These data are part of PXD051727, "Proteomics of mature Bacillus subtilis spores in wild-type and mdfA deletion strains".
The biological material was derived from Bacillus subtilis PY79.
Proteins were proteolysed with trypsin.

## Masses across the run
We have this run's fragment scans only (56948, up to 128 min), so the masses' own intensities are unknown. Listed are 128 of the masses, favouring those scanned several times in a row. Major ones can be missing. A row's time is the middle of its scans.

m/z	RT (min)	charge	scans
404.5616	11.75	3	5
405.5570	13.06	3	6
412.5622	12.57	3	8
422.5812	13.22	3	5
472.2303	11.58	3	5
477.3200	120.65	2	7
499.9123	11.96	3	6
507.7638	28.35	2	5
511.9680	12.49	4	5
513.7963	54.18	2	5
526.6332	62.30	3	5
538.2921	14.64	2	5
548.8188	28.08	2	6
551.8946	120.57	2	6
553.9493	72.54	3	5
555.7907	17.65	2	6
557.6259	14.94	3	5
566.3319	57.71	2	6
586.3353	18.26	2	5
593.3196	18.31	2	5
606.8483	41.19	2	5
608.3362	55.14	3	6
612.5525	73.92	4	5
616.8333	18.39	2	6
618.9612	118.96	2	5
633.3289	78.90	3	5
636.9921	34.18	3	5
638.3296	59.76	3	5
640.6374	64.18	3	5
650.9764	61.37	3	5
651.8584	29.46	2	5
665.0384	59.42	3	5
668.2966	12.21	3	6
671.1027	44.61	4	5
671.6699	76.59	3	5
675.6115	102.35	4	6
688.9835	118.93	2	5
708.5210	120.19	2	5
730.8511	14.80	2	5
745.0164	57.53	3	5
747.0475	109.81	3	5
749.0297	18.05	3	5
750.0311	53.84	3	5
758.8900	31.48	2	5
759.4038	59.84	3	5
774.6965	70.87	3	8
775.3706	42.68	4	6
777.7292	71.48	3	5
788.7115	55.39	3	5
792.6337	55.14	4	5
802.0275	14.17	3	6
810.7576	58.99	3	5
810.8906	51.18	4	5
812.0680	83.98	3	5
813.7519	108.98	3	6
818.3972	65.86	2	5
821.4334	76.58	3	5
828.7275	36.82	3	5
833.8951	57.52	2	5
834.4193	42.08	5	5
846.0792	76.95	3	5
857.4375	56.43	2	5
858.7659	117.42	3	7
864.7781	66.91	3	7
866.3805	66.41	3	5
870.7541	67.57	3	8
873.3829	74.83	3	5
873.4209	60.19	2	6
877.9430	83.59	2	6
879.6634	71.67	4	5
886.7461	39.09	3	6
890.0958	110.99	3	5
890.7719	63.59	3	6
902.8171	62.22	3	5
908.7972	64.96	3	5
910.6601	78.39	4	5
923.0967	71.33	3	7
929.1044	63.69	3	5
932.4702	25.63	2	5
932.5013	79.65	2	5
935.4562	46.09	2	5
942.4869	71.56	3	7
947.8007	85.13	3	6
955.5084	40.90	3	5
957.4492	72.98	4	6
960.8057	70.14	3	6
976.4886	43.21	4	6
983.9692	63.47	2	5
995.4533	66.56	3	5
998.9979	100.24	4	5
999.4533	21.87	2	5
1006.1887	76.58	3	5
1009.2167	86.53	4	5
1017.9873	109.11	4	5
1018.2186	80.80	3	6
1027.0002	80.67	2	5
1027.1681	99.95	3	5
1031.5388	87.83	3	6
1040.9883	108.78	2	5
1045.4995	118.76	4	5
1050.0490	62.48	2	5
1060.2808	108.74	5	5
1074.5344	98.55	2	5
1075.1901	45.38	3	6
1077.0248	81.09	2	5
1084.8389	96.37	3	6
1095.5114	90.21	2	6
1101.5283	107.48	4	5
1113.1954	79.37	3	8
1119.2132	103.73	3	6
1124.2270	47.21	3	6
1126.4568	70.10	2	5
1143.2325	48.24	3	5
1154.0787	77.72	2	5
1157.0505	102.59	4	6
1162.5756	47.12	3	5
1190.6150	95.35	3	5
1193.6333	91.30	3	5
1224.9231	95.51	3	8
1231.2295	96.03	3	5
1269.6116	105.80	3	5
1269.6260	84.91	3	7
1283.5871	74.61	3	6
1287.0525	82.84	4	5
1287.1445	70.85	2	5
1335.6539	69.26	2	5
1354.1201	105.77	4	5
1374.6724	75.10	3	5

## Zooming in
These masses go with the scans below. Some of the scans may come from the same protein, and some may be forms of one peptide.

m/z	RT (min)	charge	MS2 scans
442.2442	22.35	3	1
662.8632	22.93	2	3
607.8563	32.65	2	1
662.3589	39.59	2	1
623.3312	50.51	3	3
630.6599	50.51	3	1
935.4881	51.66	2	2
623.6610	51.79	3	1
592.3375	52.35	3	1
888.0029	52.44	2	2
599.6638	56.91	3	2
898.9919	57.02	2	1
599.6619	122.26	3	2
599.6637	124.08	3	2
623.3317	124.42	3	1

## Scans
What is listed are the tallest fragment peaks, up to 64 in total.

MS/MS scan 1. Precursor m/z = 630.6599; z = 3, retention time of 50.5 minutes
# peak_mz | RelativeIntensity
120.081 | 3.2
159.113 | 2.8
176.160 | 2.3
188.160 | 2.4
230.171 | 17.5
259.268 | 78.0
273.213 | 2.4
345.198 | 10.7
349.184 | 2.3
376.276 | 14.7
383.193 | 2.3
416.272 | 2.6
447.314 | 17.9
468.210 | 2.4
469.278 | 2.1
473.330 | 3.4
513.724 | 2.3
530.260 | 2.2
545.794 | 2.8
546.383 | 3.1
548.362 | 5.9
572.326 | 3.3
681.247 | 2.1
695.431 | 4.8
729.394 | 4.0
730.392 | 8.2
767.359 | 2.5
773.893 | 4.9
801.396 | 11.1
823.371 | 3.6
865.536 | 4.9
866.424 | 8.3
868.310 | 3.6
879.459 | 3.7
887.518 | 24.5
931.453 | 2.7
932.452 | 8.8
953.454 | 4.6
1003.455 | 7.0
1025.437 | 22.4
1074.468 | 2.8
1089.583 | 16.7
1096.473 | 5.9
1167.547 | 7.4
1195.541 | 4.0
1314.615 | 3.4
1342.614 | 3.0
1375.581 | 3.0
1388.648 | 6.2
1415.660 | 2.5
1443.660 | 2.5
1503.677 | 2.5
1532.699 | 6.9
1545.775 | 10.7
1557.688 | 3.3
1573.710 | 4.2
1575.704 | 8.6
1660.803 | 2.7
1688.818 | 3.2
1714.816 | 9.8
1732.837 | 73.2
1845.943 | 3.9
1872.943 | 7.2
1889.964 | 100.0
Interpretation: [TMT6plex]-DVQNDSDAVFTAK[TMT6plex] + a sodium ion in place of a proton (+21.982 Da) (site open)
Estimated confidence: 90%
From: Sporulation protein YdcC (ydcC, P96619)
Labelled peaks: 120.081 -> imm(F) | 230.171 -> tag ion | 345.198 -> b1 | 376.276 -> y1 | 416.272 -> a2 | 447.314 -> y2 | 548.362 -> y3 | 572.326 -> b3 | 695.431 -> y4 | 801.396 -> b5 | 865.536 -> y6 | 1025.437 -> b7 | 1089.583 -> y8 | 1096.473 -> b8 | 1167.547 -> a9 | 1195.541 -> b9 | 1314.615 -> a10 | 1342.614 -> b10 | 1415.660 -> a11 | 1443.660 -> b11 | 1545.775 -> y12 | 1889.964 -> precursor

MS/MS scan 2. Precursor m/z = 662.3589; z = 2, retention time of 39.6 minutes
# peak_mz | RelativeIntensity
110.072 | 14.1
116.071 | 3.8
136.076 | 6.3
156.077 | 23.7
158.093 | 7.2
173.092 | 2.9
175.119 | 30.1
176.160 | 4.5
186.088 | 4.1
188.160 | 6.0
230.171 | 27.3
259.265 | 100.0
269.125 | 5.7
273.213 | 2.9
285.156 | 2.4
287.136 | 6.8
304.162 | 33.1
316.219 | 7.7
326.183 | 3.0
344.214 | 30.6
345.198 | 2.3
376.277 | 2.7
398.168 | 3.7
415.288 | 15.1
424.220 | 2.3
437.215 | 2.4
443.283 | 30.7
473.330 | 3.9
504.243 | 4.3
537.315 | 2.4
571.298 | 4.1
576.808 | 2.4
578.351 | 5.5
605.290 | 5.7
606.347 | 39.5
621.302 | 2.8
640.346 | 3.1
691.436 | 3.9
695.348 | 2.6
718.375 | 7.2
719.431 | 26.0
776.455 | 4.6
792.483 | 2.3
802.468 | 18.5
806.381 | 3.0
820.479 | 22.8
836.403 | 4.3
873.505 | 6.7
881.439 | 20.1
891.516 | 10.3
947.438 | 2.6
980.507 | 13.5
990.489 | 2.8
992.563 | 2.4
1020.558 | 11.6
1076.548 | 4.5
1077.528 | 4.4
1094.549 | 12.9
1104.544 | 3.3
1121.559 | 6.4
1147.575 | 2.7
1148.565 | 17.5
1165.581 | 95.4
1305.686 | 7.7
Interpretation: [TMT6plex]-NVYLTAEER
Estimated confidence: 99%
From: Pantothenate synthetase (panC, P52998)
Labelled peaks: 136.076 -> imm(Y) | 158.093 -> y1-NH3 | 173.092 -> int. TA | 175.119 -> y1 | 230.171 -> tag ion | 287.136 -> y2-NH3 | 304.162 -> y2 | 316.219 -> a1 | 344.214 -> b1 | 415.288 -> a2 | 443.283 -> b2 | 504.243 -> y4 | 578.351 -> a3 | 605.290 -> y5 | 606.347 -> b3 | 691.436 -> a4 | 718.375 -> y6 | 719.431 -> b4 | 792.483 -> a5 | 802.468 -> b5-H2O | 820.479 -> b5 | 873.505 -> b6-H2O | 881.439 -> y7 | 891.516 -> b6 | 980.507 -> y8 | 992.563 -> a7 | 1020.558 -> b7

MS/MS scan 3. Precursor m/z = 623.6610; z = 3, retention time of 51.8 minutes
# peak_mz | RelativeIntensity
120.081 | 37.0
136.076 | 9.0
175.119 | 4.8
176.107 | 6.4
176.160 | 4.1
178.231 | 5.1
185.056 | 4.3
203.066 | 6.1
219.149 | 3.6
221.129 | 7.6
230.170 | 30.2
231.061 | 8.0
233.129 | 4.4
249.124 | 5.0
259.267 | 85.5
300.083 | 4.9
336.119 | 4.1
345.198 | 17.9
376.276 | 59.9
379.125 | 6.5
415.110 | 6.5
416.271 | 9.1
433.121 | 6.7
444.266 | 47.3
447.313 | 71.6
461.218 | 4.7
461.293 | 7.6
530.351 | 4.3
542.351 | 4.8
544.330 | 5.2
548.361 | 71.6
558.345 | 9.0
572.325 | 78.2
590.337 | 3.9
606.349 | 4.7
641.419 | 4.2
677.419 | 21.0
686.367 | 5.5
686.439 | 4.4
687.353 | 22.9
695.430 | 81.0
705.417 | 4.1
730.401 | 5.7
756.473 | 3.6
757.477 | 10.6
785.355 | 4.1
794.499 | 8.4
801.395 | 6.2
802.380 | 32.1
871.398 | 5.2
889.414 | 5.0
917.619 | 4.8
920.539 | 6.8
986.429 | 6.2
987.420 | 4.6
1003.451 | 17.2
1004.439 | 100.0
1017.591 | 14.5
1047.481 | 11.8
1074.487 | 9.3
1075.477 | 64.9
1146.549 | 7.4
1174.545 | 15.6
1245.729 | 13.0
Against scan 1, the neutral mass is about 21.00 Da lighter. Shared peaks include scan 1's b1, b3, y1, y2, y3 and y4. Moved by the same mass: that scan's b7 to 1004.439, b8 to 1075.477, b9 to 1174.545.
Interpretation: [TMT6plex]-DVQN[Deamidated]DSDAVFTAK[TMT6plex]
Estimated confidence: 98%
From: Sporulation protein YdcC (ydcC, P96619)
Labelled peaks: 120.081 -> imm(F) | 185.056 -> int. DS-H2O | 203.066 -> int. DS | 221.129 -> int. FT-CO | 230.170 -> tag ion | 231.061 -> int. N[Deamidated]D | 249.124 -> int. FT | 345.198 -> b1 | 376.276 -> y1 | 416.271 -> a2 | 433.121 -> int. N[Deamidated]DSD | 444.266 -> b2 | 447.313 -> y2 | 530.351 -> y3-H2O | 544.330 -> a3 | 548.361 -> y3 | 572.325 -> b3 | 677.419 -> y4-H2O | 687.353 -> b4 | 695.430 -> y4 | 785.355 -> b5-NH3 | 794.499 -> y5 | 802.380 -> b5 | 871.398 -> b6-H2O | 889.414 -> b6 | 986.429 -> b7-H2O | 987.420 -> b7-NH3 | 1004.439 -> b7 | 1047.481 -> a8 | 1075.477 -> b8 | 1146.549 -> a9 | 1174.545 -> b9

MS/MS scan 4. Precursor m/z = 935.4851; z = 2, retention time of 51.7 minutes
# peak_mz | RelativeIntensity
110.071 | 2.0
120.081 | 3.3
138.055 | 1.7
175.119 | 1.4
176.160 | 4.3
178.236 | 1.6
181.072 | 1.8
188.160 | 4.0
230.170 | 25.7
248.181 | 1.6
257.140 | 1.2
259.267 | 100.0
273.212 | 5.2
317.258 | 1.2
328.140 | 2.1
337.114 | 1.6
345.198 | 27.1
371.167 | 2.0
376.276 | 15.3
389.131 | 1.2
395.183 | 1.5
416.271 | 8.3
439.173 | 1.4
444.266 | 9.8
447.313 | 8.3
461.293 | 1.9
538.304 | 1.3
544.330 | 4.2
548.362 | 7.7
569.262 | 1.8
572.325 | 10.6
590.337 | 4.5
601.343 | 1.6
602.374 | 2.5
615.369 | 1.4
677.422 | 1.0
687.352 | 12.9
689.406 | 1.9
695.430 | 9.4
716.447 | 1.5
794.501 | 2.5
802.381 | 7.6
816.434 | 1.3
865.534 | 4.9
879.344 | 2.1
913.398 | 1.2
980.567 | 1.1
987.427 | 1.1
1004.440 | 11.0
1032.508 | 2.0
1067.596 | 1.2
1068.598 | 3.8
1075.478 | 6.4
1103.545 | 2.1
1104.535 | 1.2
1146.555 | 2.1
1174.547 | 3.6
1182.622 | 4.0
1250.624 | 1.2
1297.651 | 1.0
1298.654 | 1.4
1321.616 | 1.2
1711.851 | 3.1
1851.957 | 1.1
Interpretation: [TMT6plex]-DVQN[Deamidated]DSDAVFTAK[TMT6plex] with an M+1 precursor
Estimated confidence: 90%
From: Sporulation protein YdcC (ydcC, P96619)
Labelled peaks: 120.081 -> imm(F) | 230.170 -> tag ion | 345.198 -> b1 | 376.276 -> y1 | 389.131 -> int. DSDA | 416.271 -> a2 | 444.266 -> b2 | 447.313 -> y2 | 544.330 -> a3 | 548.362 -> y3 | 572.325 -> b3 | 677.422 -> y4-H2O | 687.352 -> b4 | 695.430 -> y4 | 794.501 -> y5 | 802.381 -> b5 | 865.534 -> y6 | 980.567 -> y7 | 1004.440 -> b7 | 1067.596 -> y8 | 1068.598 -> y8+i | 1075.478 -> b8 | 1146.555 -> a9 | 1174.547 -> b9 | 1182.622 -> y9 | 1297.651 -> y10 | 1298.654 -> y10+i | 1321.616 -> b10

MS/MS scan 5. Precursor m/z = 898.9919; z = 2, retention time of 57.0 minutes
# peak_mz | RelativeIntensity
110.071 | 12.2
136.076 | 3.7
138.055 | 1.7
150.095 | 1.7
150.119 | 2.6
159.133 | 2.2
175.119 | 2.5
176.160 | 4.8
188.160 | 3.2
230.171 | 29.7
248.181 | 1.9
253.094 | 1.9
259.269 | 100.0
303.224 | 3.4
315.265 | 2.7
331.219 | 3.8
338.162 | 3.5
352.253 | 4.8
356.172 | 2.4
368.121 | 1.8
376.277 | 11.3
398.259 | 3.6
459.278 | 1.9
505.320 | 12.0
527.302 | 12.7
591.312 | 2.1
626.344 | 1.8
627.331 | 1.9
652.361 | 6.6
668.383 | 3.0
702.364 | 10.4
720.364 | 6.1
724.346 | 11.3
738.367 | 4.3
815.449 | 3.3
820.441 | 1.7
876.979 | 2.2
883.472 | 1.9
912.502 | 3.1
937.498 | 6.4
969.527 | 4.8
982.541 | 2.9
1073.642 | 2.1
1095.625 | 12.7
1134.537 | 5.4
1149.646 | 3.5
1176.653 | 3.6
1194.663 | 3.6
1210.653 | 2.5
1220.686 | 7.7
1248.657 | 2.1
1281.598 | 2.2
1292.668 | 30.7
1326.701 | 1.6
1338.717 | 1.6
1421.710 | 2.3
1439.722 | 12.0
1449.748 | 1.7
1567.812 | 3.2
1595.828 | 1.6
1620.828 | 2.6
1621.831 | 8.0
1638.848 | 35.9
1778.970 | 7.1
Interpretation: [TMT6plex]-TQQDIVAGLDEK[TMT6plex], carrying a sodium ion in place of a proton (+21.982 Da) at an undetermined site
Estimated confidence: 90%
From: Sporulation protein YdcC (ydcC, P96619)
Labelled peaks: 230.171 -> tag ion | 303.224 -> a1 | 331.219 -> b1 | 376.277 -> y1 | 459.278 -> b2 | 505.320 -> y2 | 702.364 -> b4 | 815.449 -> b5 | 883.472 -> y6 | 982.541 -> y7 | 1095.625 -> y8 | 1210.653 -> y9 | 1292.668 -> b10 | 1338.717 -> y10 | 1421.710 -> b11 | 1449.748 -> y11-NH3

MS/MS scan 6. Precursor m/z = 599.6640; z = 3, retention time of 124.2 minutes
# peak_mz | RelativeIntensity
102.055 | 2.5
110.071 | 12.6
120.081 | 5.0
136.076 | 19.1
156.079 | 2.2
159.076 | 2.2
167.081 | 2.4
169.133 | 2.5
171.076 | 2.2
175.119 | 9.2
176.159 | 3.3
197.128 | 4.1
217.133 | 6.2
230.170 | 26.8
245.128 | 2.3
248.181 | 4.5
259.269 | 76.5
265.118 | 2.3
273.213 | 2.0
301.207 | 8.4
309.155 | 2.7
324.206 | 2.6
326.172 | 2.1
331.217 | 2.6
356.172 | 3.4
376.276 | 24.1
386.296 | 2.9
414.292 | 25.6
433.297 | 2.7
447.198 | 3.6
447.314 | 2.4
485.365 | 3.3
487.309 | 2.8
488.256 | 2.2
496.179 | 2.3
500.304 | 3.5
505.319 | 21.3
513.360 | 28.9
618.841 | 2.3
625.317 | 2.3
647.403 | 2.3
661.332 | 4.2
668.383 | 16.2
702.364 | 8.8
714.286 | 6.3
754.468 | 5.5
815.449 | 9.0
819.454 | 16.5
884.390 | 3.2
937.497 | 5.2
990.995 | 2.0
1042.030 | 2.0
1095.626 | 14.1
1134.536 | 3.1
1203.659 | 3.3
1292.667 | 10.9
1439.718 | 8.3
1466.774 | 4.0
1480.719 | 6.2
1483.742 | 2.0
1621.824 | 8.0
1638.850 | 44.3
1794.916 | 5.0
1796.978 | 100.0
Interpretation: [TMT6plex]-TQQDIVAGLDEK[TMT6plex] plus a sodium ion in place of a proton (+21.982 Da), site not determined
Estimated confidence: 40%
From: Sporulation protein YdcC (ydcC, P96619), if the peptide is right
Labelled peaks: 102.055 -> imm(E) | 230.170 -> tag ion | 331.217 -> b1 | 376.276 -> y1 | 487.309 -> y2-H2O | 505.319 -> y2 | 702.364 -> b4 | 815.449 -> b5 | 1095.626 -> y8 | 1292.667 -> b10 | 1466.774 -> y11 | 1796.978 -> precursor

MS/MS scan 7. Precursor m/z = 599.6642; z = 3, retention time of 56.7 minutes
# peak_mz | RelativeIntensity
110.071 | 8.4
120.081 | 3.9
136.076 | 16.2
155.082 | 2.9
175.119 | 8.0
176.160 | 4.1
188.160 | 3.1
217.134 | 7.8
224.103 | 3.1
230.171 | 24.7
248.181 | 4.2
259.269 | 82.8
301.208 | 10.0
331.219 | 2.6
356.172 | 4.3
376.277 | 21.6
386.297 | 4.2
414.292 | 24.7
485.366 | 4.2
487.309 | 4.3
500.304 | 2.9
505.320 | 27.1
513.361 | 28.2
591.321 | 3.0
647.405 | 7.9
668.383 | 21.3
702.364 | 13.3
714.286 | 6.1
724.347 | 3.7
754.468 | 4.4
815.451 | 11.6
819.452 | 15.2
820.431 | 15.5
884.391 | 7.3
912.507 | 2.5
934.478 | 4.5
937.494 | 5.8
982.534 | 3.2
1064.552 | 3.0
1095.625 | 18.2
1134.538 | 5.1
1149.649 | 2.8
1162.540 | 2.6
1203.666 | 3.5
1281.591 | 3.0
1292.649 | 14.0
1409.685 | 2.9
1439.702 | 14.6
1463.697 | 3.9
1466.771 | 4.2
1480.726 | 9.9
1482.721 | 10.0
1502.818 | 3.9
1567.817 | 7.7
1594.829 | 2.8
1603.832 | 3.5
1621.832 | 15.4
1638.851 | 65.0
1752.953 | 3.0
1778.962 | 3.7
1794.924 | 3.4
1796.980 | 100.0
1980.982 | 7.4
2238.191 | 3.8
Interpretation: [TMT6plex]-TQQDIVAGLDEK[TMT6plex] and a sodium ion in place of a proton (+21.982 Da), position not fixed by the fragments
Estimated confidence: 40%
From: Sporulation protein YdcC (ydcC, P96619), if the peptide is right
Labelled peaks: 230.171 -> tag ion | 331.219 -> b1 | 376.277 -> y1 | 487.309 -> y2-H2O | 505.320 -> y2 | 702.364 -> b4 | 815.451 -> b5 | 982.534 -> y7 | 1095.625 -> y8 | 1466.771 -> y11 | 1796.980 -> precursor

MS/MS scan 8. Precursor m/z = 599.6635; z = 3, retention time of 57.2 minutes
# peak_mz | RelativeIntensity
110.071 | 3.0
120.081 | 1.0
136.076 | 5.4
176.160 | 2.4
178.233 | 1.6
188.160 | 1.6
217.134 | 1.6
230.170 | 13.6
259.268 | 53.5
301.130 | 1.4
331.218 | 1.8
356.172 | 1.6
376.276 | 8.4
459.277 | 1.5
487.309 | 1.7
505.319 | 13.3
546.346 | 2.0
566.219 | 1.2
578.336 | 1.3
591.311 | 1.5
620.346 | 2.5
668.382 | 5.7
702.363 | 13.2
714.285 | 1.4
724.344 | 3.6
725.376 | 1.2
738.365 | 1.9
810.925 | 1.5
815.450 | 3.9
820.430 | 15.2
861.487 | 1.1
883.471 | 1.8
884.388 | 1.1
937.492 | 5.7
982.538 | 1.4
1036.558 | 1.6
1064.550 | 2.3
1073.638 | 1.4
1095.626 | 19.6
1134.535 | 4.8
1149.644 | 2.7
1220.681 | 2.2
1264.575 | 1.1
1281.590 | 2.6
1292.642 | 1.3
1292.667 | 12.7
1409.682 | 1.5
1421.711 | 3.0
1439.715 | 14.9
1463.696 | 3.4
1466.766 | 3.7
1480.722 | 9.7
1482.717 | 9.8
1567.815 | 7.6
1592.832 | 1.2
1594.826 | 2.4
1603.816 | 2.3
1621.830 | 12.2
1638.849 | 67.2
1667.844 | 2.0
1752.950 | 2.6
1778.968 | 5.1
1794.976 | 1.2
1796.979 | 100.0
Interpretation: not identified

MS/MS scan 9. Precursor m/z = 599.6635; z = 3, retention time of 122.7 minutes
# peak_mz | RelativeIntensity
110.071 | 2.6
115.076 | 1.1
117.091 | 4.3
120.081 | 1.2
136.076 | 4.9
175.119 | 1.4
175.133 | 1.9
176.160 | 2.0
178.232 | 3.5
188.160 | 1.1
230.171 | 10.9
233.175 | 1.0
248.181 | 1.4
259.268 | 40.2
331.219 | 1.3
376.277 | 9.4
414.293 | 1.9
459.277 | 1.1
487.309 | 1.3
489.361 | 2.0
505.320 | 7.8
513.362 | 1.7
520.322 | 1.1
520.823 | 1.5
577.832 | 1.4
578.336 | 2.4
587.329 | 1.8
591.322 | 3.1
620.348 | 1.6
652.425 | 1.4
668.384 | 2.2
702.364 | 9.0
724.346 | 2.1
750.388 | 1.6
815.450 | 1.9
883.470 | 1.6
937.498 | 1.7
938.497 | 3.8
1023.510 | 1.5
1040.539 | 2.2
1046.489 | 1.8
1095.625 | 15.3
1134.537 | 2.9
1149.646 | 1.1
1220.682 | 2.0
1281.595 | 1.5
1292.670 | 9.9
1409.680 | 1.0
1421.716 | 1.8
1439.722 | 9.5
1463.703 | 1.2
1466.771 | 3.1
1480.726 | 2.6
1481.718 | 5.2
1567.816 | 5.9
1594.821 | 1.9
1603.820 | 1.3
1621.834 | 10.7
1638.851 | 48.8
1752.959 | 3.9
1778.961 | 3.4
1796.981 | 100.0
Interpretation: no confident match

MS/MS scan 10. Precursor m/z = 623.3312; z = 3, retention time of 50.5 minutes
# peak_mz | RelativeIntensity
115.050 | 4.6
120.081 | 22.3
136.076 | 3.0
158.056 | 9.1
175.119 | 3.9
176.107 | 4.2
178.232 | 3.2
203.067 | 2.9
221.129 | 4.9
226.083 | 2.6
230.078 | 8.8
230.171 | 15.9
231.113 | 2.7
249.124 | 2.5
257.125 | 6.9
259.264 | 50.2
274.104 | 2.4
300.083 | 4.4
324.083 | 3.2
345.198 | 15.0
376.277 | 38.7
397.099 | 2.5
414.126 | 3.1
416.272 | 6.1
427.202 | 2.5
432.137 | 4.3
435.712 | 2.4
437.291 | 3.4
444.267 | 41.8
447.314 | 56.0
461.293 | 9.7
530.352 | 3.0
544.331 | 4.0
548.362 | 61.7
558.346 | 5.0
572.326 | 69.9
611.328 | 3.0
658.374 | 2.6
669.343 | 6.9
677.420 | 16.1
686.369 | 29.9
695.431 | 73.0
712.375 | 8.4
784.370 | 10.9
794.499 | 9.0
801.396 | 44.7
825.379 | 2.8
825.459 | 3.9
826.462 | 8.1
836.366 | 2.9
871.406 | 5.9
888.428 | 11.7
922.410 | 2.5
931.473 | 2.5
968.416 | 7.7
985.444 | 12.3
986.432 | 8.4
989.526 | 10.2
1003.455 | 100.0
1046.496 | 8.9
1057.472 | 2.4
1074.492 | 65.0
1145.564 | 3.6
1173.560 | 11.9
Relative to scan 3, the neutral mass is about 0.99 Da lighter. Recurring here: scan 3's b1, b2, b3, y1, y2, y3, y4 and y5. Moved by the same mass: scan 3's b4 to 686.369, b5 to 801.396, b6 to 888.428, b7 to 1003.455, b8 to 1074.492.
Interpretation: [TMT6plex]-DVQNDSDAVFTAK[TMT6plex]
Estimated confidence: 99%
From: Sporulation protein YdcC (ydcC, P96619)
Labelled peaks: 120.081 -> imm(F) | 203.067 -> int. DS | 221.129 -> int. FT-CO | 230.078 -> int. ND | 230.171 -> tag ion | 231.113 -> int. FT-H2O | 249.124 -> int. FT | 274.104 -> int. SDA | 345.198 -> b1 | 376.277 -> y1 | 416.272 -> a2 | 432.137 -> int. NDSD | 444.267 -> b2 | 447.314 -> y2 | 530.352 -> y3-H2O | 544.331 -> a3 | 548.362 -> y3 | 572.326 -> b3 | 658.374 -> a4 | 669.343 -> b4-NH3 | 677.420 -> y4-H2O | 686.369 -> b4 | 695.431 -> y4 | 784.370 -> b5-NH3 | 794.499 -> y5 | 801.396 -> b5 | 871.406 -> b6-NH3 | 888.428 -> b6 | 985.444 -> b7-H2O | 986.432 -> b7-NH3 | 1003.455 -> b7 | 1046.496 -> a8 | 1057.472 -> b8-NH3 | 1074.492 -> b8 | 1145.564 -> a9 | 1173.560 -> b9

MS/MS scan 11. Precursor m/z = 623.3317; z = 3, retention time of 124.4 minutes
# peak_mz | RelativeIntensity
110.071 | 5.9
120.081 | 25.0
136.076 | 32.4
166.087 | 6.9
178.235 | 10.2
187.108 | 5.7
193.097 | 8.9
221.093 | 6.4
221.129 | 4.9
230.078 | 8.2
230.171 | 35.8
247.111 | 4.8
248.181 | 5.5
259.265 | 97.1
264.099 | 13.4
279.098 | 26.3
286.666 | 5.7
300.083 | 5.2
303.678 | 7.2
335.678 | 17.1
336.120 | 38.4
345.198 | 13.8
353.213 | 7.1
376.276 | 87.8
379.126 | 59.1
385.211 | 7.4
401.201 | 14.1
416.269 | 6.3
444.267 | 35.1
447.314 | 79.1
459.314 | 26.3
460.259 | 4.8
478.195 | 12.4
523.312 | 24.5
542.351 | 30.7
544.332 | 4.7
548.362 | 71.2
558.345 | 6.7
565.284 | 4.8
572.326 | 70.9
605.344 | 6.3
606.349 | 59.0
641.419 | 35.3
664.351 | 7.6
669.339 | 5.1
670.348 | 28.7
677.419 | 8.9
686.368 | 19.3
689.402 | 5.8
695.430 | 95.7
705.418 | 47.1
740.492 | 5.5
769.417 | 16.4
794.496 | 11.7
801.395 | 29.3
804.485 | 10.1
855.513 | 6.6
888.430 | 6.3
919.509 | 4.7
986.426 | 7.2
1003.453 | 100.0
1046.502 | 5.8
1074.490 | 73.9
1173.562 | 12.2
Same precursor as scan 10, but 74 min later. The peaks in common include scan 10's b7, b8, b9, y1, y2, y3, y4 and y5.
Interpretation: [TMT6plex]-DVQNDSDAVFTAK[TMT6plex]
Estimated confidence: 99%
From: Sporulation protein YdcC (ydcC, P96619)
Labelled peaks: 120.081 -> imm(F) | 230.078 -> int. ND | 230.171 -> tag ion | 345.198 -> b1 | 376.276 -> y1 | 416.269 -> a2 | 444.267 -> b2 | 447.314 -> y2 | 544.332 -> a3 | 548.362 -> y3 | 572.326 -> b3 | 669.339 -> b4-NH3 | 677.419 -> y4-H2O | 686.368 -> b4 | 695.430 -> y4 | 794.496 -> y5 | 801.395 -> b5 | 888.430 -> b6 | 986.426 -> b7-NH3 | 1003.453 -> b7 | 1046.502 -> a8 | 1074.490 -> b8 | 1173.562 -> b9

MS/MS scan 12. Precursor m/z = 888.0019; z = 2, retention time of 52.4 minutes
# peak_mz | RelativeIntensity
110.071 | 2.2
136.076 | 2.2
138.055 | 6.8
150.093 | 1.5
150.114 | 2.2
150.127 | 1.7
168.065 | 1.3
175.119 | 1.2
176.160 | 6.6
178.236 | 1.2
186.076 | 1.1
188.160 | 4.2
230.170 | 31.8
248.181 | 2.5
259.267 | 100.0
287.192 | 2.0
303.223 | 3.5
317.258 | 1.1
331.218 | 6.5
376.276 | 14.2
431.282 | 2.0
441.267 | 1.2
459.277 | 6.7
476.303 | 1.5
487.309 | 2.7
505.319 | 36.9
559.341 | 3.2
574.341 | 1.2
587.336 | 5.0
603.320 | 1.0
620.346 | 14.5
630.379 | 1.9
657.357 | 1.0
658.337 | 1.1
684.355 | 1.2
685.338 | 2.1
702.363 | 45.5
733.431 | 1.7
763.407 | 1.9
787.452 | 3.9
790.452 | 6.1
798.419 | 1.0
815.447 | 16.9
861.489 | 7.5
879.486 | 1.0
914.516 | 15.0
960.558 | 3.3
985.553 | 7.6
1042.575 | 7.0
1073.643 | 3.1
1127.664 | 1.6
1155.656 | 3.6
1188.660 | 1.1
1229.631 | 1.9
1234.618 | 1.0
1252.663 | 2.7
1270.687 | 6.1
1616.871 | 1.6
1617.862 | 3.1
Against scan 5, this peptide measures about 21.98 Da lighter. Shared peaks include scan 5's b1, b2, b4, b5, y1 and y2. Shifted by that mass: that scan's b10 to 1270.687, y6 to 861.489, y7 to 960.558, y8 to 1073.643, y9 to 1188.660.
Interpretation: [TMT6plex]-TQQDIVAGLDEK[TMT6plex]
Estimated confidence: 99%
From: Sporulation protein YdcC (ydcC, P96619)
Labelled peaks: 230.170 -> tag ion | 303.223 -> a1 | 331.218 -> b1 | 376.276 -> y1 | 431.282 -> a2 | 441.267 -> b2-H2O | 459.277 -> b2 | 487.309 -> y2-H2O | 505.319 -> y2 | 559.341 -> a3 | 587.336 -> b3 | 603.320 -> y3-NH3 | 620.346 -> y3 | 684.355 -> b4-H2O | 685.338 -> b4-NH3 | 702.363 -> b4 | 733.431 -> y4 | 787.452 -> a5 | 790.452 -> y5 | 798.419 -> b5-NH3 | 815.447 -> b5 | 861.489 -> y6 | 879.486 -> precursor-NH3²⁺ | 914.516 -> b6 | 960.558 -> y7 | 985.553 -> b7 | 1042.575 -> b8 | 1073.643 -> y8 | 1127.664 -> a9 | 1155.656 -> b9 | 1188.660 -> y9 | 1270.687 -> b10

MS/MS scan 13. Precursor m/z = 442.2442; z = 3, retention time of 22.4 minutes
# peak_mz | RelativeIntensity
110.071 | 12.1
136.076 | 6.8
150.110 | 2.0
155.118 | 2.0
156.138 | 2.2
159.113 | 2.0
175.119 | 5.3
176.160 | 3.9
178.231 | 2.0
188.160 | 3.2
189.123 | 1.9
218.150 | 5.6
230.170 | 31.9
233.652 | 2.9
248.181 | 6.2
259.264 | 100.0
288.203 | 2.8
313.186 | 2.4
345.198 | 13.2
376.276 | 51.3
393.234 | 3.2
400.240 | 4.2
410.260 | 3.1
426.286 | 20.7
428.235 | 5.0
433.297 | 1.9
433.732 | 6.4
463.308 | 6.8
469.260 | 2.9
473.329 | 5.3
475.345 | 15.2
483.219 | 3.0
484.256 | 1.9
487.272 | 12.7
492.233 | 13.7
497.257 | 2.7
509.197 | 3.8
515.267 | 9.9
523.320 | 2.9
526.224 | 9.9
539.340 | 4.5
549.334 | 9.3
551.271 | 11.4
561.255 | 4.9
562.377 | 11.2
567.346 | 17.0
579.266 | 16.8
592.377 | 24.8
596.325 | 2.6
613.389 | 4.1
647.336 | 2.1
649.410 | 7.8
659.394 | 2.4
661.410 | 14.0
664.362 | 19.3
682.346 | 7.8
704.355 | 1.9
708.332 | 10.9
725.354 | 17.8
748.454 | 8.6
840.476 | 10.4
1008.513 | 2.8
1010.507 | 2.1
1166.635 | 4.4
Interpretation: [TMT6plex]-DM[Oxidation]SPSSVK[TMT6plex]
Estimated confidence: 99%
From: Sporulation protein YdcC (ydcC, P96619)
Labelled peaks: 230.170 -> tag ion | 345.198 -> b1 | 376.276 -> y1 | 428.235 -> b2-CH4SO | 475.345 -> y2 | 492.233 -> b2 | 515.267 -> b3-CH4SO | 551.271 -> a3 | 561.255 -> b3-H2O | 562.377 -> y3 | 579.266 -> b3 | 649.410 -> y4

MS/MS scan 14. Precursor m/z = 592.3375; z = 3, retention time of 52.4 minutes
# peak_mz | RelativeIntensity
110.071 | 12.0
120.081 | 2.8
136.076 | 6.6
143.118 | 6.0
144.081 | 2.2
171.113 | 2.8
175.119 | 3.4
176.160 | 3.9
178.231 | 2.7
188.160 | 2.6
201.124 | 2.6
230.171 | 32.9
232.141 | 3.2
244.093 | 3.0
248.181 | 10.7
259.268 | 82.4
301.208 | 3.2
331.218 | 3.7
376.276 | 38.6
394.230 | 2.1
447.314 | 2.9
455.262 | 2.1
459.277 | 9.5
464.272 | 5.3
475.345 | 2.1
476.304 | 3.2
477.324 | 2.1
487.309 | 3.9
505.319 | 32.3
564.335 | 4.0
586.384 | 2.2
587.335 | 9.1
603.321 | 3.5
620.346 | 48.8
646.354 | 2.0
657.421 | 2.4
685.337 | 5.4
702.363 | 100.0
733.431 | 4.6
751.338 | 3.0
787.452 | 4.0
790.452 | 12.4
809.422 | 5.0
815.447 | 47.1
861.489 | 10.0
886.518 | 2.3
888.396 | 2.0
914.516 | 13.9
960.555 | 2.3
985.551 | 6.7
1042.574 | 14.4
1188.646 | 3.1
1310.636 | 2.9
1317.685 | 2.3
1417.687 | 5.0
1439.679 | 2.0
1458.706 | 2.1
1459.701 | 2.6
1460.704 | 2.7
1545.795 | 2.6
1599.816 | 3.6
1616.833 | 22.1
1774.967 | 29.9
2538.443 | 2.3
Same neutral mass as scan 12, at another charge and at about the same time. Shared peaks include that scan's b8, y1, y2, y3, y4, y5, y6 and y7.
Interpretation: [TMT6plex]-TQQDIVAGLDEK[TMT6plex]
Estimated confidence: 99%
From: Sporulation protein YdcC (ydcC, P96619)
Labelled peaks: 143.118 -> int. VA-CO | 171.113 -> int. VA | 230.171 -> tag ion | 244.093 -> int. QD | 331.218 -> b1 | 376.276 -> y1 | 459.277 -> b2 | 487.309 -> y2-H2O | 505.319 -> y2 | 587.335 -> b3 | 603.321 -> y3-NH3 | 620.346 -> y3 | 685.337 -> b4-NH3 | 702.363 -> b4 | 733.431 -> y4 | 787.452 -> a5 | 790.452 -> y5 | 815.447 -> b5 | 861.489 -> y6 | 886.518 -> a6 | 914.516 -> b6 | 960.555 -> y7 | 985.551 -> b7 | 1042.574 -> b8

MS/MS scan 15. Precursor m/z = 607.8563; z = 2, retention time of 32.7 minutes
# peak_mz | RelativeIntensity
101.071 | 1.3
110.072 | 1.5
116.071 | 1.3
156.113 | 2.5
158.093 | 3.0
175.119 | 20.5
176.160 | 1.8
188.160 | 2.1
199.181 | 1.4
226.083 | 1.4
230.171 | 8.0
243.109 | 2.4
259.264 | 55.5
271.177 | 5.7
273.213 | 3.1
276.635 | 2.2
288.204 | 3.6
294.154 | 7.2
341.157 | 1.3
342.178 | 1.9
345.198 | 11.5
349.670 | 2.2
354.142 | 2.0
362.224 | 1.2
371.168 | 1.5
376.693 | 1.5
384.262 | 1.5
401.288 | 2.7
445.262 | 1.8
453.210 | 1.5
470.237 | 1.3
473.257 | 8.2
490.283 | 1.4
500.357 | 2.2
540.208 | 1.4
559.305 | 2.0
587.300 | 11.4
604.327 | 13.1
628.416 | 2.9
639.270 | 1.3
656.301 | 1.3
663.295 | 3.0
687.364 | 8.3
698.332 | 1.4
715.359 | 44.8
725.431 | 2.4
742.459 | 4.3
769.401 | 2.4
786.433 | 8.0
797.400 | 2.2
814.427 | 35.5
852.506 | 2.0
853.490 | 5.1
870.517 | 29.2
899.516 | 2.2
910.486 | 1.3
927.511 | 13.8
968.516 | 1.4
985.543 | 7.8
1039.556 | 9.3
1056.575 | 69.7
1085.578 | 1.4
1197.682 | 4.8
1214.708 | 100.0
Interpretation: [TMT6plex]-DQNQVILR
Estimated confidence: 99%
From: Sporulation protein YdcC (ydcC, P96619)
Labelled peaks: 101.071 -> imm(Q) | 158.093 -> y1-NH3 | 175.119 -> y1 | 230.171 -> tag ion | 271.177 -> y2-NH3 | 288.204 -> y2 | 342.178 -> int. NQV | 345.198 -> b1 | 371.168 -> int. QNQ | 384.262 -> y3-NH3 | 401.288 -> y3 | 445.262 -> a2 | 470.237 -> int. QNQV | 473.257 -> b2 | 500.357 -> y4 | 559.305 -> a3 | 587.300 -> b3 | 628.416 -> y5 | 687.364 -> a4 | 698.332 -> b4-NH3 | 715.359 -> b4 | 725.431 -> y6-NH3 | 742.459 -> y6 | 786.433 -> a5 | 797.400 -> b5-NH3 | 814.427 -> b5 | 853.490 -> y7-NH3 | 870.517 -> y7 | 899.516 -> a6 | 910.486 -> b6-NH3 | 927.511 -> b6 | 1214.708 -> precursor

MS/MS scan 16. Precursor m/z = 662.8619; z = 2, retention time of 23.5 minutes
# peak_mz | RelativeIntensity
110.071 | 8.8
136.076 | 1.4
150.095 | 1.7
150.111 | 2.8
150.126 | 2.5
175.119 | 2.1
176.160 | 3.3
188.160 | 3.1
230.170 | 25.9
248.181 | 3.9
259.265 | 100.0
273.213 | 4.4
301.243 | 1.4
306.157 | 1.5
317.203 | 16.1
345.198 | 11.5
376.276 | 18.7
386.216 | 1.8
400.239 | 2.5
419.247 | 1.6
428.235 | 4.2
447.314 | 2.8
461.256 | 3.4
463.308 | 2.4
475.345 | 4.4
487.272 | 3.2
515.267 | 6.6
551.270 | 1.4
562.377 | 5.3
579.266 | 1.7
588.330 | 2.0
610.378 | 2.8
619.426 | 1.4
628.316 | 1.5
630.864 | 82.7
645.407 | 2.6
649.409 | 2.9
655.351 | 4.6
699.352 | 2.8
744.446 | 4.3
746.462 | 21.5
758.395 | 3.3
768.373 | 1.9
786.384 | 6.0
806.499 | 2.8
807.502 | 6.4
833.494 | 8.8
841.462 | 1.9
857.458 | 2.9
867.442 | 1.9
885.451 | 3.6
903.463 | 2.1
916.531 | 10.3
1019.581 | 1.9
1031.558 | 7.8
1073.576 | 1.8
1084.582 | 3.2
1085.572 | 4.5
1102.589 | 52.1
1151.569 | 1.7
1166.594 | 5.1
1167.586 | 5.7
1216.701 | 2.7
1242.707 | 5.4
Same neutral mass as scan 13, in a different charge state. The peaks in common include that scan's b1, b3, y1, y2, y3 and y4.
Interpretation: [TMT6plex]-DM[Oxidation]SPSSVK[TMT6plex]
Estimated confidence: 99%
From: Sporulation protein YdcC (ydcC, P96619)
Labelled peaks: 230.170 -> tag ion | 317.203 -> a1 | 345.198 -> b1 | 376.276 -> y1 | 428.235 -> b2-CH4SO | 475.345 -> y2 | 515.267 -> b3-CH4SO | 551.270 -> a3 | 562.377 -> y3 | 579.266 -> b3 | 630.864 -> precursor-CH4SO²⁺ | 649.409 -> y4 | 699.352 -> b5-CH4SO | 746.462 -> y5 | 786.384 -> b6-CH4SO | 833.494 -> y6 | 885.451 -> b7-CH4SO | 916.531 -> y7-CH4SO

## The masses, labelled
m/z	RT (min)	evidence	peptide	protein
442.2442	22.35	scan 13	[TMT6plex]-DM[Oxidation]SPSSVK[TMT6plex]	ydcC
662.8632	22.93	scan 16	[TMT6plex]-DM[Oxidation]SPSSVK[TMT6plex]	ydcC
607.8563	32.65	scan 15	[TMT6plex]-DQNQVILR	ydcC
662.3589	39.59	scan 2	[TMT6plex]-NVYLTAEER	panC
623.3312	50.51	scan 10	[TMT6plex]-DVQNDSDAVFTAK[TMT6plex]	ydcC
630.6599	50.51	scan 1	[TMT6plex]-DVQNDSDAVFTAK[TMT6plex], carrying a sodium ion in place of a proton (+21.982 Da) at an undetermined site	ydcC
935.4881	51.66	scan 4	[TMT6plex]-DVQN[Deamidated]DSDAVFTAK[TMT6plex] with an M+1 precursor	ydcC
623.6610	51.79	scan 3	[TMT6plex]-DVQN[Deamidated]DSDAVFTAK[TMT6plex]	ydcC
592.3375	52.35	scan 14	[TMT6plex]-TQQDIVAGLDEK[TMT6plex]	ydcC
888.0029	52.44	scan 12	[TMT6plex]-TQQDIVAGLDEK[TMT6plex]	ydcC
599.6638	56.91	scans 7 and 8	[TMT6plex]-TQQDIVAGLDEK[TMT6plex] and a sodium ion in place of a proton (+21.982 Da), position not fixed by the fragments (only a guess)	ydcC, if the peptide is right
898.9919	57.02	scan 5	[TMT6plex]-TQQDIVAGLDEK[TMT6plex] with a sodium ion in place of a proton (+21.982 Da) (unlocalised)	ydcC
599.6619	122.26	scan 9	unknown	-
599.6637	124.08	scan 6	[TMT6plex]-TQQDIVAGLDEK[TMT6plex] with a sodium ion in place of a proton (+21.982 Da) (unlocalised) (only a guess)	ydcC, if the peptide is right
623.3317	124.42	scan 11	[TMT6plex]-DVQNDSDAVFTAK[TMT6plex]	ydcC

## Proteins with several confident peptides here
- Scans 1, 3, 4, 5, 10, 11, 12, 13, 14, 15 and 16: 4 peptides of Sporulation protein YdcC (ydcC, P96619). These scans cover residues 28-39, 85-92, 130-142 and 171-178 of its 338 residues. Scans 6 and 7 may belong here too.